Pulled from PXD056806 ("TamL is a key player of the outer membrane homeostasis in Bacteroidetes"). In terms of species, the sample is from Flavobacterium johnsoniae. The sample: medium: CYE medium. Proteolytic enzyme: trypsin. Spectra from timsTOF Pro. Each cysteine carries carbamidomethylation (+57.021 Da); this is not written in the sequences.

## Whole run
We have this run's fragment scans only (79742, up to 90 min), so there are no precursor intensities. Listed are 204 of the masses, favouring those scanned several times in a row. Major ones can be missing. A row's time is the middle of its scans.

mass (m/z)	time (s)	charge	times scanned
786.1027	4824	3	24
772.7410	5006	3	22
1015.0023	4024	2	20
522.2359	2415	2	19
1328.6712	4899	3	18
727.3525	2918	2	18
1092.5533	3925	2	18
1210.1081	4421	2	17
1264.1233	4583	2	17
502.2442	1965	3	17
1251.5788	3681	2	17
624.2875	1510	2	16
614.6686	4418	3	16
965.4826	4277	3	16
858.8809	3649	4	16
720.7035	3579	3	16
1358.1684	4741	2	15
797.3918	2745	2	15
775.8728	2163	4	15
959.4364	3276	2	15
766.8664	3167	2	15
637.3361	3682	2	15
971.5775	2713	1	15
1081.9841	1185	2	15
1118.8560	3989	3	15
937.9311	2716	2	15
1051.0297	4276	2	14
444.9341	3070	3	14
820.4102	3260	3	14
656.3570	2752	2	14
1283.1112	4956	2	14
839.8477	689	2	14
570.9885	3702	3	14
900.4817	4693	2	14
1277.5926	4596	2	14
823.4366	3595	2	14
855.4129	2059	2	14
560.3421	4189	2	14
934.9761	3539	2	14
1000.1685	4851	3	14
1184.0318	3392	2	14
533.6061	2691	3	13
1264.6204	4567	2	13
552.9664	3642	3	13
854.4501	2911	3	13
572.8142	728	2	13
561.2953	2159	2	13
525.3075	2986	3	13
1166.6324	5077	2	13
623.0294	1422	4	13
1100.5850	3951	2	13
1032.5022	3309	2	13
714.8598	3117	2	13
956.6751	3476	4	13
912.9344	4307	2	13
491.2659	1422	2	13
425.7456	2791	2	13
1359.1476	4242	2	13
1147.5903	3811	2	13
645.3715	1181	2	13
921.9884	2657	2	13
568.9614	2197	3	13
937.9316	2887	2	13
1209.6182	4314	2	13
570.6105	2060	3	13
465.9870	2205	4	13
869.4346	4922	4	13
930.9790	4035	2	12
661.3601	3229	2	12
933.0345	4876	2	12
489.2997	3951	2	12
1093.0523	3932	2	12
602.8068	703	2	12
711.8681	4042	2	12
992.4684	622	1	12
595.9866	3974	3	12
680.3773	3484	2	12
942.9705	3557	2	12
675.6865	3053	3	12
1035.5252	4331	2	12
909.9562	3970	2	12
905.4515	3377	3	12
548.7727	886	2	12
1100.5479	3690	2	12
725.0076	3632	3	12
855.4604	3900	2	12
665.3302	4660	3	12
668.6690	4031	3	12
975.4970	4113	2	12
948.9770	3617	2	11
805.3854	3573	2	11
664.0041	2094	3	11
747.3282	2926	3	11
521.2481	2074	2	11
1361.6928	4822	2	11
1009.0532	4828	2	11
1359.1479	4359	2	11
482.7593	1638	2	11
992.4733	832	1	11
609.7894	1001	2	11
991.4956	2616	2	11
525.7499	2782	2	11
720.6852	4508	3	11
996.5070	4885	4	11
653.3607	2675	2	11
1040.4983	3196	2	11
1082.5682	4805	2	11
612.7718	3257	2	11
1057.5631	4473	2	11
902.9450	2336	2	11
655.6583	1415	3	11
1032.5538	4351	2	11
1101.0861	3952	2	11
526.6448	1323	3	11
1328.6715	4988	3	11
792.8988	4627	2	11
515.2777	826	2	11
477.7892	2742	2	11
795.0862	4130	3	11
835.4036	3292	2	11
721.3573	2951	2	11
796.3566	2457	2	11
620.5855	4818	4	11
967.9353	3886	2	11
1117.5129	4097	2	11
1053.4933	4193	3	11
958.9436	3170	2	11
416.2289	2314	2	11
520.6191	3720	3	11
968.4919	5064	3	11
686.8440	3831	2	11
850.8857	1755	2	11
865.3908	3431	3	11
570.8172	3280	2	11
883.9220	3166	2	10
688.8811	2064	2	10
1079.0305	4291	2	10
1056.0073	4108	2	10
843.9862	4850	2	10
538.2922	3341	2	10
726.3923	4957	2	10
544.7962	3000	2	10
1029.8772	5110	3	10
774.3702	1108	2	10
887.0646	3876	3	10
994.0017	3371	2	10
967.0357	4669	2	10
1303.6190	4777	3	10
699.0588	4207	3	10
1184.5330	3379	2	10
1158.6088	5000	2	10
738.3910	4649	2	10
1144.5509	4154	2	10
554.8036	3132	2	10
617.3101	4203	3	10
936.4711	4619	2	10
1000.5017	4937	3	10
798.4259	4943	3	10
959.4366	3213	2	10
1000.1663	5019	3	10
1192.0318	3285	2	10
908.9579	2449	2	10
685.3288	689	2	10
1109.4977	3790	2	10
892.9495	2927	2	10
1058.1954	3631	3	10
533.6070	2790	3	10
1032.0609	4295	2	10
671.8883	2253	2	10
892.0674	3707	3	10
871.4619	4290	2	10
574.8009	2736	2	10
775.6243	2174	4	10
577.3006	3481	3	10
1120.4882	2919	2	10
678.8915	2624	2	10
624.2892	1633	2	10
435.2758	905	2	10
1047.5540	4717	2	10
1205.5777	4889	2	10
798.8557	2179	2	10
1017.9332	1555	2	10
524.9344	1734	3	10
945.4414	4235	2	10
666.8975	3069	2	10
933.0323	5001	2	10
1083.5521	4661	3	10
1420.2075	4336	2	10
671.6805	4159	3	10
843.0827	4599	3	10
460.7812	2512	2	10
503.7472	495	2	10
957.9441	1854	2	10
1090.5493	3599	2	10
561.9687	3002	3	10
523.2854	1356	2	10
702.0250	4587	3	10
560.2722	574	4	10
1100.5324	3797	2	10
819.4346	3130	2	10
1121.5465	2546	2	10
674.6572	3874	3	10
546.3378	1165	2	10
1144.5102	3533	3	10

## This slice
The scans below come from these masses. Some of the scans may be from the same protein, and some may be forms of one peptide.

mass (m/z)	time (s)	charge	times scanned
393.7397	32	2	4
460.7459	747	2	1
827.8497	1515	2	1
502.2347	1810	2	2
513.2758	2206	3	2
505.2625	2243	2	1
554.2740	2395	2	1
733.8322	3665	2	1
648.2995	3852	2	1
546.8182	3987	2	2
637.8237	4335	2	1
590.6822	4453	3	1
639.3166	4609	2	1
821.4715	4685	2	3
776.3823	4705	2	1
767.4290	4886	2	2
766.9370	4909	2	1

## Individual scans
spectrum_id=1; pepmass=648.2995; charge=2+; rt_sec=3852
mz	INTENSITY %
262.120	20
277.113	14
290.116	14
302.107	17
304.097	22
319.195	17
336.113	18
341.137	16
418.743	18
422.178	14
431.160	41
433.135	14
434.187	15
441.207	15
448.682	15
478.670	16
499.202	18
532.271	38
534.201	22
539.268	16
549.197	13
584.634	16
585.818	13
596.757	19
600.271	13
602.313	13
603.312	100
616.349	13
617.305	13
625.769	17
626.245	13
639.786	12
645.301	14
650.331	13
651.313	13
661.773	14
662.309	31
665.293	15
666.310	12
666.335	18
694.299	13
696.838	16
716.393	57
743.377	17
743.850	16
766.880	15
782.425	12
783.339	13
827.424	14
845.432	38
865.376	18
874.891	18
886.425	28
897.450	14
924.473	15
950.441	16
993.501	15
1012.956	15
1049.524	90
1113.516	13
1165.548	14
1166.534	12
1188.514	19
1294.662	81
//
Peptide candidates:
1. MDGFELAEEVR	very strong
From: DNA-binding response regulator, OmpR family, contains REC and winged-helix (WHTH) domain (SAMN05444388_102548, A0A1M5JIF4)
Identified fragments: 532.27 = y4, 603.31 = y5, 716.39 = y6, 845.43 = y7, 1049.52 = y9, 304.10 = b3, 827.42 = y7-H2O, 639.79 = precursor-NH3++

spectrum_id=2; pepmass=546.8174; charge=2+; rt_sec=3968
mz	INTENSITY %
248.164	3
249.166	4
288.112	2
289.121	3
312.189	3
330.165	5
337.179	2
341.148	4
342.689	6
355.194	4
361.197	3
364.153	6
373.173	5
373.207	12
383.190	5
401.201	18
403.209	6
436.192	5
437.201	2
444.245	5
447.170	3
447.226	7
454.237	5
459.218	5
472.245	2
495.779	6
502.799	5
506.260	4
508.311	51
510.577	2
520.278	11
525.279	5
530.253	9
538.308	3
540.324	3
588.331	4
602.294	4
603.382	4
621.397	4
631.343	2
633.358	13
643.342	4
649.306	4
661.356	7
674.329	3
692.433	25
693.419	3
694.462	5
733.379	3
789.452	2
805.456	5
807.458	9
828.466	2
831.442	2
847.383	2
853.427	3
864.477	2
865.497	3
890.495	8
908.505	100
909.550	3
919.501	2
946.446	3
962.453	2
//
Peptide candidates:
1. AITDAIFITK	very strong
From: Surface antigen (SAMN05444388_101477, A0A1M5GMC7)
Identified fragments: 508.31 = y4, 621.40 = y5, 692.43 = y6, 807.46 = y7, 908.51 = y8, 401.20 = b4, 603.38 = y5-H2O, 789.45 = y7-H2O, 890.50 = y8-H2O, 383.19 = b4-H2O, 373.21 = a4, 538.31 = precursor-NH3++, 330.17 = int(ITD)

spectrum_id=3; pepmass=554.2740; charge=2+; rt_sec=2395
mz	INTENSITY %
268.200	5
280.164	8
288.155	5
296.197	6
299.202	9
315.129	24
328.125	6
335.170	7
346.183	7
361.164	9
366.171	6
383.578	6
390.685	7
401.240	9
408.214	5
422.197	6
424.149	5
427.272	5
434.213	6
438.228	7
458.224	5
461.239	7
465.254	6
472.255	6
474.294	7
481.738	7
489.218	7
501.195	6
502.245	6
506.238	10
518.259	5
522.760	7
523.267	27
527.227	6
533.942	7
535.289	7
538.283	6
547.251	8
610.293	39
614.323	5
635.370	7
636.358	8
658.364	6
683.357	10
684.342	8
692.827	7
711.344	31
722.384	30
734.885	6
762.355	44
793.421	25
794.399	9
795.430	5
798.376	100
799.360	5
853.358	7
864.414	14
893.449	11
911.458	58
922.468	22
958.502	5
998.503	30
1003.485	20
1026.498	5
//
Peptide candidates:
1. NAEASALFER	strong
From: Tetratricopeptide repeat protein (SAMN05444388_102488, A0A1M5JEH5)
Identified fragments: 722.38 = y6, 793.42 = y7, 922.47 = y8, 315.13 = b3

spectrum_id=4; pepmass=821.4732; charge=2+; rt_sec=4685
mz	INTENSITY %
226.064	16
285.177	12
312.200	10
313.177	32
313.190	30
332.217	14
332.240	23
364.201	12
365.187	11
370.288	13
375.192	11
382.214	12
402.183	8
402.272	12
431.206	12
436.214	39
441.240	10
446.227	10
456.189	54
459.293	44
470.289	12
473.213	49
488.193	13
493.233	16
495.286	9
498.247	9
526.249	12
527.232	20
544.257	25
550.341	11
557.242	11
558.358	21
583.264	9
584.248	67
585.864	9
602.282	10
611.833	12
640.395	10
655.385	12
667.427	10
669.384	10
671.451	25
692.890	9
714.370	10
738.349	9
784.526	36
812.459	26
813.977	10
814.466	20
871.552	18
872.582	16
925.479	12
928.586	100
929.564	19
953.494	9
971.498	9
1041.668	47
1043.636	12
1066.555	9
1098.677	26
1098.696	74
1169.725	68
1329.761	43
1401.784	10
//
Peptide candidates:
1. QLACAGIGSLLVGAALK	very strong
From: PrgI family protein (SAMN05444388_11241, A0A1M5TU18)
Identified fragments: 402.27 = y4, 459.29 = y5, 558.36 = y6, 671.45 = y7, 784.53 = y8, 871.55 = y9, 928.59 = y10, 1041.67 = y11, 1098.70 = y12, 1169.73 = y13, 1329.76 = y14, 313.19 = b3, 473.21 = b4, 544.26 = b5, 714.37 = b7, 971.50 = b10, 456.19 = b4-NH3, 526.25 = b5-H2O, 527.23 = b5-NH3, 583.26 = b6-H2O, 584.25 = b6-NH3, 953.49 = b10-H2O, 1066.56 = b11-H2O, 812.46 = precursor-H2O++, 402.18 = int(CAGI)

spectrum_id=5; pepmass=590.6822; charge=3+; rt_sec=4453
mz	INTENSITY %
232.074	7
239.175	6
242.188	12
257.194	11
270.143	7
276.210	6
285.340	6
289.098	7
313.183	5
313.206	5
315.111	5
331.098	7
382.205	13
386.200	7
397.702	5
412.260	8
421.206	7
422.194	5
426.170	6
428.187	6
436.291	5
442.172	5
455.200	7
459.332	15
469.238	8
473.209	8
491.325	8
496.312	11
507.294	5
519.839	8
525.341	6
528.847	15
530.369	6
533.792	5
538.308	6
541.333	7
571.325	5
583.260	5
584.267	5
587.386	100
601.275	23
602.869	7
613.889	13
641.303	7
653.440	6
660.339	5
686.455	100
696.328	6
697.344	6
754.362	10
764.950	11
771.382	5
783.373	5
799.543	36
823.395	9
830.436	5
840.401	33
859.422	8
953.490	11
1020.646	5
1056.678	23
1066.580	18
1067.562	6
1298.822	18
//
Relative to scan 4, this peptide measures about 128.09 Da heavier. The peaks in common include scan 4's b3 and b4. Moved by the same mass: that scan's y4 to 530.37 (y5 here), y5 to 587.39 (y6 here), y6 to 686.46 (y7 here), y7 to 799.54 (y8 here), y10 to 1056.68 (y11 here).
Peptide candidates:
1. QLACAGIGSLLVGAALKK	very strong
From: PrgI family protein (SAMN05444388_11241, A0A1M5TU18)
Identified fragments: 459.33 = y4, 530.37 = y5, 587.39 = y6, 686.46 = y7, 799.54 = y8, 1056.68 = y11, 528.85 = y11++, 613.89 = y13++, 764.95 = y16++, 313.18 = b3, 473.21 = b4, 601.28 = b6, 771.38 = b8, 491.33 = y10-H2O++, 519.84 = y11-H2O++, 455.20 = b4-H2O, 583.26 = b6-H2O, 697.34 = b7-NH3, 754.36 = b8-NH3, 840.40 = b9-H2O, 953.49 = b10-H2O, 1066.58 = b11-H2O, 1067.56 = b11-NH3, 232.07 = int(AC), 242.19 = int(LK), 289.10 = int(CAG)

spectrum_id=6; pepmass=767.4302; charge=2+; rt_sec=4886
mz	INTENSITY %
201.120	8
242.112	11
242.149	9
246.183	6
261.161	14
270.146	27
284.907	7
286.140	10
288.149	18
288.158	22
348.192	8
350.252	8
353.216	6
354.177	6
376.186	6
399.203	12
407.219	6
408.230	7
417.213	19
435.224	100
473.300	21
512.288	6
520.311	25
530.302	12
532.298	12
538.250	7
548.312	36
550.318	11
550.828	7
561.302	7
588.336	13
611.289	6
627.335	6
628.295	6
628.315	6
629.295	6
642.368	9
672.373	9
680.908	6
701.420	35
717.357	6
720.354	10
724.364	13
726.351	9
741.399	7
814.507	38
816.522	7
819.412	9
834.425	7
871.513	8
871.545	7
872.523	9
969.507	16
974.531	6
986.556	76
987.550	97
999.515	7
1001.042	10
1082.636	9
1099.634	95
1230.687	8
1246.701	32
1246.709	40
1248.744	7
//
Peptide candidates:
1. SSIFIN(+0.98)GILDNLVK	strong
From: NusB antitermination factor (SAMN05444388_10659, A0A1M5PV24)
Identified fragments: 246.18 = y2, 473.30 = y4, 588.34 = y5, 701.42 = y6, 814.51 = y7, 871.51 = y8, 986.56 = y9, 1099.63 = y10, 550.32 = y10++, 1246.70 = y11, 288.16 = b3, 435.22 = b4, 548.31 = b5, 720.35 = b7, 969.51 = y9-NH3, 270.15 = b3-H2O, 417.21 = b4-H2O, 530.30 = b5-H2O, 520.31 = a5, 261.16 = int(IF), 286.14 = int(IN(+0.98)G), 348.19 = int(SIF), 376.19 = int(FIN(+0.98))

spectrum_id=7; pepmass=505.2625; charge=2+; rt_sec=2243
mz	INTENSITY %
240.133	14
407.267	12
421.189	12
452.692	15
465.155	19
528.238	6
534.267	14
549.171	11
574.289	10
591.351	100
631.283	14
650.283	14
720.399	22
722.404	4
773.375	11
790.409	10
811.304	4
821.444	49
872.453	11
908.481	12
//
Peptide candidates:
1. TSTEPSFLK	very strong
From: Surface antigen (SAMN05444388_101477, A0A1M5GMC7)
Identified fragments: 407.27 = y3, 591.35 = y5, 720.40 = y6, 821.44 = y7, 908.48 = y8

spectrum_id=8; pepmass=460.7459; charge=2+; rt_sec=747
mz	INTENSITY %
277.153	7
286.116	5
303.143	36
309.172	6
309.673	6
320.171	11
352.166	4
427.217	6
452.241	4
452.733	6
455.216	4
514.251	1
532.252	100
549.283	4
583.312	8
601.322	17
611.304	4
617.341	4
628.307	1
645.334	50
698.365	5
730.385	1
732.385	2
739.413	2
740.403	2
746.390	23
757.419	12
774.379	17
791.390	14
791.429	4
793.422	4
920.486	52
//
Peptide candidates:
1. YRPDLEK	very strong
From: Ribosomal protein uS12 methylthiotransferase RimO (rimO, A5FA30)
Identified fragments: 601.32 = y5, 757.42 = y6, 320.17 = b2, 532.25 = b4, 645.33 = b5, 774.38 = b6, 583.31 = y5-H2O, 739.41 = y6-H2O, 303.14 = b2-NH3, 628.31 = b5-NH3, 617.34 = a5, 920.49 = precursor, 455.22 = int(PDLE)

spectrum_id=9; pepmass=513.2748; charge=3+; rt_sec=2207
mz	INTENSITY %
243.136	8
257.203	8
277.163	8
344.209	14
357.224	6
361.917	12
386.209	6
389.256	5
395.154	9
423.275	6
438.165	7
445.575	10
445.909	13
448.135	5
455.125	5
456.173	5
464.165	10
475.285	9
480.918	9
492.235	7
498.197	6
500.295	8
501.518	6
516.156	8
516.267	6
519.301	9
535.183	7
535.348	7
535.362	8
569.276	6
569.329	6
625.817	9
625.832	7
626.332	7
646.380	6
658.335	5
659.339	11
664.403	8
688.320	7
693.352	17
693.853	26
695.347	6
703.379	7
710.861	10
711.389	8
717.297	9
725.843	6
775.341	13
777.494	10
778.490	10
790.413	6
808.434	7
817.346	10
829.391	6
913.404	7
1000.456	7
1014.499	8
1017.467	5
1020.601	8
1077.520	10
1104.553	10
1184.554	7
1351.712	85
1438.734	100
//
Peptide candidates:
1. VSTDDDKIEIFKK	very strong
From: Lipoprotein (SAMN05444388_102637, A0A1M5JPG0)
Identified fragments: 535.36 = y4, 664.40 = y5, 777.49 = y6, 1020.60 = y8, 625.83 = y10++, 1351.71 = y11, 1438.73 = y12, 646.38 = y5-H2O, 710.86 = y12-H2O++, 389.26 = int(IFK), 626.33 = y10++ iso1, 778.49 = y6 iso1

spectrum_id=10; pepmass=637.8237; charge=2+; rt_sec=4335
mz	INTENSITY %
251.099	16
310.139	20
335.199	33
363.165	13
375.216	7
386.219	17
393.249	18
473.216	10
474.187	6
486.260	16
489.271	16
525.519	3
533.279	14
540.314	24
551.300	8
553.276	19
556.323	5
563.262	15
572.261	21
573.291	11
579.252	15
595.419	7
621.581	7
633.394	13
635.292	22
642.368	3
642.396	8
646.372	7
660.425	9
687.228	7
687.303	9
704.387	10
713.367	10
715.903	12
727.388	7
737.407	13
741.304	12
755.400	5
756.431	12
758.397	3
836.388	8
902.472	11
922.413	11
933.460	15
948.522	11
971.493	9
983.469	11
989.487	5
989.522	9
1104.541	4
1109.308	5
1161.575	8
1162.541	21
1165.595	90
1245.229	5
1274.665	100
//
Peptide candidates:
1. LGDSFNTFFVK	strong
From: Lipoprotein-releasing system permease protein (SAMN05444388_1112, A0A1M5T5Y6)
Identified fragments: 393.25 = y3, 540.31 = y4, 755.40 = y6, 902.47 = y7, 989.52 = y8, 1104.54 = y9, 1161.58 = y10, 737.41 = y6-H2O, 971.49 = y8-H2O, 486.26 = y8-H2O++

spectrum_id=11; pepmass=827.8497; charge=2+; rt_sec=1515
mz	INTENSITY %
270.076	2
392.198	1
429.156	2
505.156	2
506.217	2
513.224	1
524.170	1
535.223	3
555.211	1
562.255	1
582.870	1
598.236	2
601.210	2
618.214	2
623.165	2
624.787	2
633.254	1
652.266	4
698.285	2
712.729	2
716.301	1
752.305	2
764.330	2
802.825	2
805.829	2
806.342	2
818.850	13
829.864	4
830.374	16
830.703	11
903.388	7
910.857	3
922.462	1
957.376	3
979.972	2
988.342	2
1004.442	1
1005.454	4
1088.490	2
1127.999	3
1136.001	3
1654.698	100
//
Peptide candidates:
1. EYDDKTPNWDSER	strong
From: NusB antitermination factor (SAMN05444388_10659, A0A1M5PV24)
Identified fragments: 506.22 = y4, 806.34 = y6, 903.39 = y7, 1004.44 = y8, 752.31 = b6, 505.16 = b4-H2O, 633.25 = b5-H2O, 818.85 = precursor-H2O++

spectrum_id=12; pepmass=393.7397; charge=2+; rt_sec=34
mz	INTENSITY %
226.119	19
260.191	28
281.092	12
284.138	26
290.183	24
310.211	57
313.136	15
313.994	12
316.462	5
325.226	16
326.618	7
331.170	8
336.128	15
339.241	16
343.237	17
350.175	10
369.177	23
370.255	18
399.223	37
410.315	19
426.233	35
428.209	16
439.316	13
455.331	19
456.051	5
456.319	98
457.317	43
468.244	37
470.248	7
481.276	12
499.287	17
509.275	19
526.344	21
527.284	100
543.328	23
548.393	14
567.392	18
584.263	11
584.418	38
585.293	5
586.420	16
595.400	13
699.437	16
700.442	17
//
Peptide candidates:
1. SDKPVLK	very strong
From: Large ribosomal subunit protein uL10 (rplJ, A5FIJ1)
Identified fragments: 456.32 = y4, 584.42 = y5, 699.44 = y6, 428.21 = b4, 527.28 = b5, 567.39 = y5-NH3, 509.28 = b5-H2O, 499.29 = a5, 310.21 = int(PVL), 325.23 = int(KPV)

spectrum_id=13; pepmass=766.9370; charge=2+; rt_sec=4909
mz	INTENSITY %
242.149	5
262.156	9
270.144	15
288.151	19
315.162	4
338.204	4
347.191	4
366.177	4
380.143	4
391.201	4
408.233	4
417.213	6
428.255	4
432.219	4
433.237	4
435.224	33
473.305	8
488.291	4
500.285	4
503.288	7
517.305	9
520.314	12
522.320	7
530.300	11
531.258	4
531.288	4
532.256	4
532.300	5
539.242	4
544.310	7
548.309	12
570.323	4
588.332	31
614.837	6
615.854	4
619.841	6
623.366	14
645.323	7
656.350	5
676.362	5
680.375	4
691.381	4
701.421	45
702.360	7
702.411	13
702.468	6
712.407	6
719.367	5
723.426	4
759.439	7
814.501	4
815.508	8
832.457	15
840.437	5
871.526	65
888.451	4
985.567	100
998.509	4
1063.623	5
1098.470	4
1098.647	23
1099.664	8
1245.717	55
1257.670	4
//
Against scan 6, the neutral mass is about 0.99 Da lighter. Recurring here: that scan's b3, b4, b5, y4, y5, y6, y7 and y8. Shifted by that mass: that scan's b7 to 719.37, y9 to 985.57, y10 to 1098.65, y11 to 1245.72.
Peptide candidates:
1. SSIFINGILDNLVK	very strong
From: NusB antitermination factor (SAMN05444388_10659, A0A1M5PV24)
Identified fragments: 473.31 = y4, 588.33 = y5, 701.42 = y6, 814.50 = y7, 871.53 = y8, 985.57 = y9, 1098.65 = y10, 1245.72 = y11, 623.37 = y11++, 723.43 = y13++, 288.15 = b3, 435.22 = b4, 548.31 = b5, 719.37 = b7, 832.46 = b8, 570.32 = y5-H2O, 270.14 = b3-H2O, 417.21 = b4-H2O, 530.30 = b5-H2O, 645.32 = b6-NH3, 520.31 = a5, 691.38 = a7

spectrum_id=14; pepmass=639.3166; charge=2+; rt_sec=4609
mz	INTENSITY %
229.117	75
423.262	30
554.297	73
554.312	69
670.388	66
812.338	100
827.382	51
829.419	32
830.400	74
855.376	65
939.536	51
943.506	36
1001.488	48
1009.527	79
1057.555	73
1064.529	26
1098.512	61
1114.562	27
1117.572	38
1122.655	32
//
Peptide candidates: no confident match

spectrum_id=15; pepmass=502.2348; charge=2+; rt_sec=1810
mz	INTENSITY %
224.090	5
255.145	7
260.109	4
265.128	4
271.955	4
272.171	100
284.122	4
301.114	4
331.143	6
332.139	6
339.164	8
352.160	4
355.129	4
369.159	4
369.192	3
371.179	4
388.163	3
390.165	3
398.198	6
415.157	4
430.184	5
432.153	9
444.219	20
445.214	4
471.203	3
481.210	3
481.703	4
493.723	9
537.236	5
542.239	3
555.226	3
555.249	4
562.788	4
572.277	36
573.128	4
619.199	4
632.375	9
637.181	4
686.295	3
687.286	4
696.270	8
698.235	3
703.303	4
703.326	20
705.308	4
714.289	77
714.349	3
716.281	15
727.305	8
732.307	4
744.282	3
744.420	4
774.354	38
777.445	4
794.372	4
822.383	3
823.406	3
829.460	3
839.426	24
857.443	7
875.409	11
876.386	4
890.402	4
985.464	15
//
Peptide candidates:
1. ITNENCPR	weak
From: von Willebrand factor, type A (Fjoh_4538, A5FB87), if the peptide is right
Identified fragments: 272.17 = y2, 572.28 = b5, 732.31 = b6, 255.15 = y2-NH3, 555.25 = b5-NH3, 714.29 = b6-H2O, 493.72 = precursor-NH3++

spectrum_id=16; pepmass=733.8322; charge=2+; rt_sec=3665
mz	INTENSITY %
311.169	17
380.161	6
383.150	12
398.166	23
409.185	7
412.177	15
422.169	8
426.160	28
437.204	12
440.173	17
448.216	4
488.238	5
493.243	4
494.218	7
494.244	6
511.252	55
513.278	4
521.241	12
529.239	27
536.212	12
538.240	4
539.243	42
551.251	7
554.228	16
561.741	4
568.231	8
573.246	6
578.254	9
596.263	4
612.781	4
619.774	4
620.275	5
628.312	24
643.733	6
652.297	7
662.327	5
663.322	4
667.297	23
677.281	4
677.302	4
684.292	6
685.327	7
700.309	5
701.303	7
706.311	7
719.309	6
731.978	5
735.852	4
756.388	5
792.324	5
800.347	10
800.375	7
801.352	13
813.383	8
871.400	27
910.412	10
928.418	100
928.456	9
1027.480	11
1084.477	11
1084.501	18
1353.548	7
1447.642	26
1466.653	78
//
Peptide candidates:
1. LDFYDFSTAEMK	strong
From: Alkyl hydroperoxide reductase/ Thiol specific antioxidant/ Mal allergen (Fjoh_3793, A5FDB7)
Identified fragments: 813.38 = y7, 928.42 = y8, 619.77 = y10++, 1353.55 = y11, 677.28 = y11++, 539.24 = b4, 801.35 = b6, 910.41 = y8-H2O, 521.24 = b4-H2O, 1466.65 = precursor, 620.28 = y10++ iso1

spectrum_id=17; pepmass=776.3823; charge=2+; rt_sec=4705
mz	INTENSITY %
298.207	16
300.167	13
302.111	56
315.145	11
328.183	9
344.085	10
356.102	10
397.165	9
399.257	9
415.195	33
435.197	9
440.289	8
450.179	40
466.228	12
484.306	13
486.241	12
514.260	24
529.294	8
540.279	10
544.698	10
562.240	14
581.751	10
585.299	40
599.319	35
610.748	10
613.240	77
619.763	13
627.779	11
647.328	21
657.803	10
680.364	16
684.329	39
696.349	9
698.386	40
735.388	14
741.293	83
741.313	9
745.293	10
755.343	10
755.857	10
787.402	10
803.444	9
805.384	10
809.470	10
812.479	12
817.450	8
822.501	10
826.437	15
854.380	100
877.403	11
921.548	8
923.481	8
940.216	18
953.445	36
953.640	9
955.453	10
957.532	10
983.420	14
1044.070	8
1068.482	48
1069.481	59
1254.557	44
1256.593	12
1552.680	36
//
Peptide candidates:
1. IALWDVLQYCDR	very strong
From: DNA-deoxyinosine glycosylase (BKM63_21150, A0A1J7CEC3)
Identified fragments: 450.18 = y3, 613.24 = y4, 741.29 = y5, 854.38 = y6, 953.45 = y7, 1068.48 = y8, 1254.56 = y9, 627.78 = y9++, 684.33 = y10++, 298.21 = b3, 599.32 = b5, 698.39 = b6, 680.36 = b6-H2O, 302.11 = int(WD), 415.20 = int(LWD), 1069.48 = y8 iso1

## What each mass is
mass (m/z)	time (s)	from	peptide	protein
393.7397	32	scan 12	SDKPVLK	rplJ
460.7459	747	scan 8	YRPDLEK	rimO
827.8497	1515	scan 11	EYDDKTPNWDSER	NusB antitermination factor (A0A1M5PV24)
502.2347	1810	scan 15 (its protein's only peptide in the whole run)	ITNENCPR (uncertain)	von Willebrand factor, type A (A5FB87), if the peptide is right (rests on one peptide)
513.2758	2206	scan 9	VSTDDDKIEIFKK	Lipoprotein (A0A1M5JPG0)
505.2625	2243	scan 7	TSTEPSFLK	Surface antigen (A0A1M5GMC7)
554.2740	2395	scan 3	NAEASALFER	Tetratricopeptide repeat protein (A0A1M5JEH5)
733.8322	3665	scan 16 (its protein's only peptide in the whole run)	LDFYDFSTAEMK	Alkyl hydroperoxide reductase/ Thiol specific antioxidant/ Mal allergen (A5FDB7) (rests on one peptide)
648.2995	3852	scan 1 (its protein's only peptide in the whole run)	MDGFELAEEVR	DNA-binding response regulator, OmpR family, contains REC and winged-helix (WHTH) domain (A0A1M5JIF4) (rests on one peptide)
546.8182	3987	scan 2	AITDAIFITK	Surface antigen (A0A1M5GMC7)
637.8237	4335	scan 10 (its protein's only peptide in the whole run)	LGDSFNTFFVK	Lipoprotein-releasing system permease protein (A0A1M5T5Y6) (rests on one peptide)
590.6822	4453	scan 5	QLACAGIGSLLVGAALKK	PrgI family protein (A0A1M5TU18)
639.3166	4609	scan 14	no label	-
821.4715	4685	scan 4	QLACAGIGSLLVGAALK	PrgI family protein (A0A1M5TU18)
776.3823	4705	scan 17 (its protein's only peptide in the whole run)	IALWDVLQYCDR	DNA-deoxyinosine glycosylase (A0A1J7CEC3) (rests on one peptide)
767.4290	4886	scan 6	SSIFIN(+0.98)GILDNLVK	NusB antitermination factor (A0A1M5PV24)
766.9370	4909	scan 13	SSIFINGILDNLVK	NusB antitermination factor (A0A1M5PV24)

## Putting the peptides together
- Scans 2 and 7: 2 peptides of Surface antigen (SAMN05444388_101477, A0A1M5GMC7). These scans cover residues 203-211 and 326-335 of its 851 residues.
- Scans 4 and 5: 2 peptides of PrgI family protein (SAMN05444388_11241, A0A1M5TU18). These scans cover residues 28-45 of its 74 residues.
- Scans 6, 11 and 13: 2 peptides of NusB antitermination factor (SAMN05444388_10659, A0A1M5PV24). These scans cover residues 230-242 and 285-298 of its 314 residues.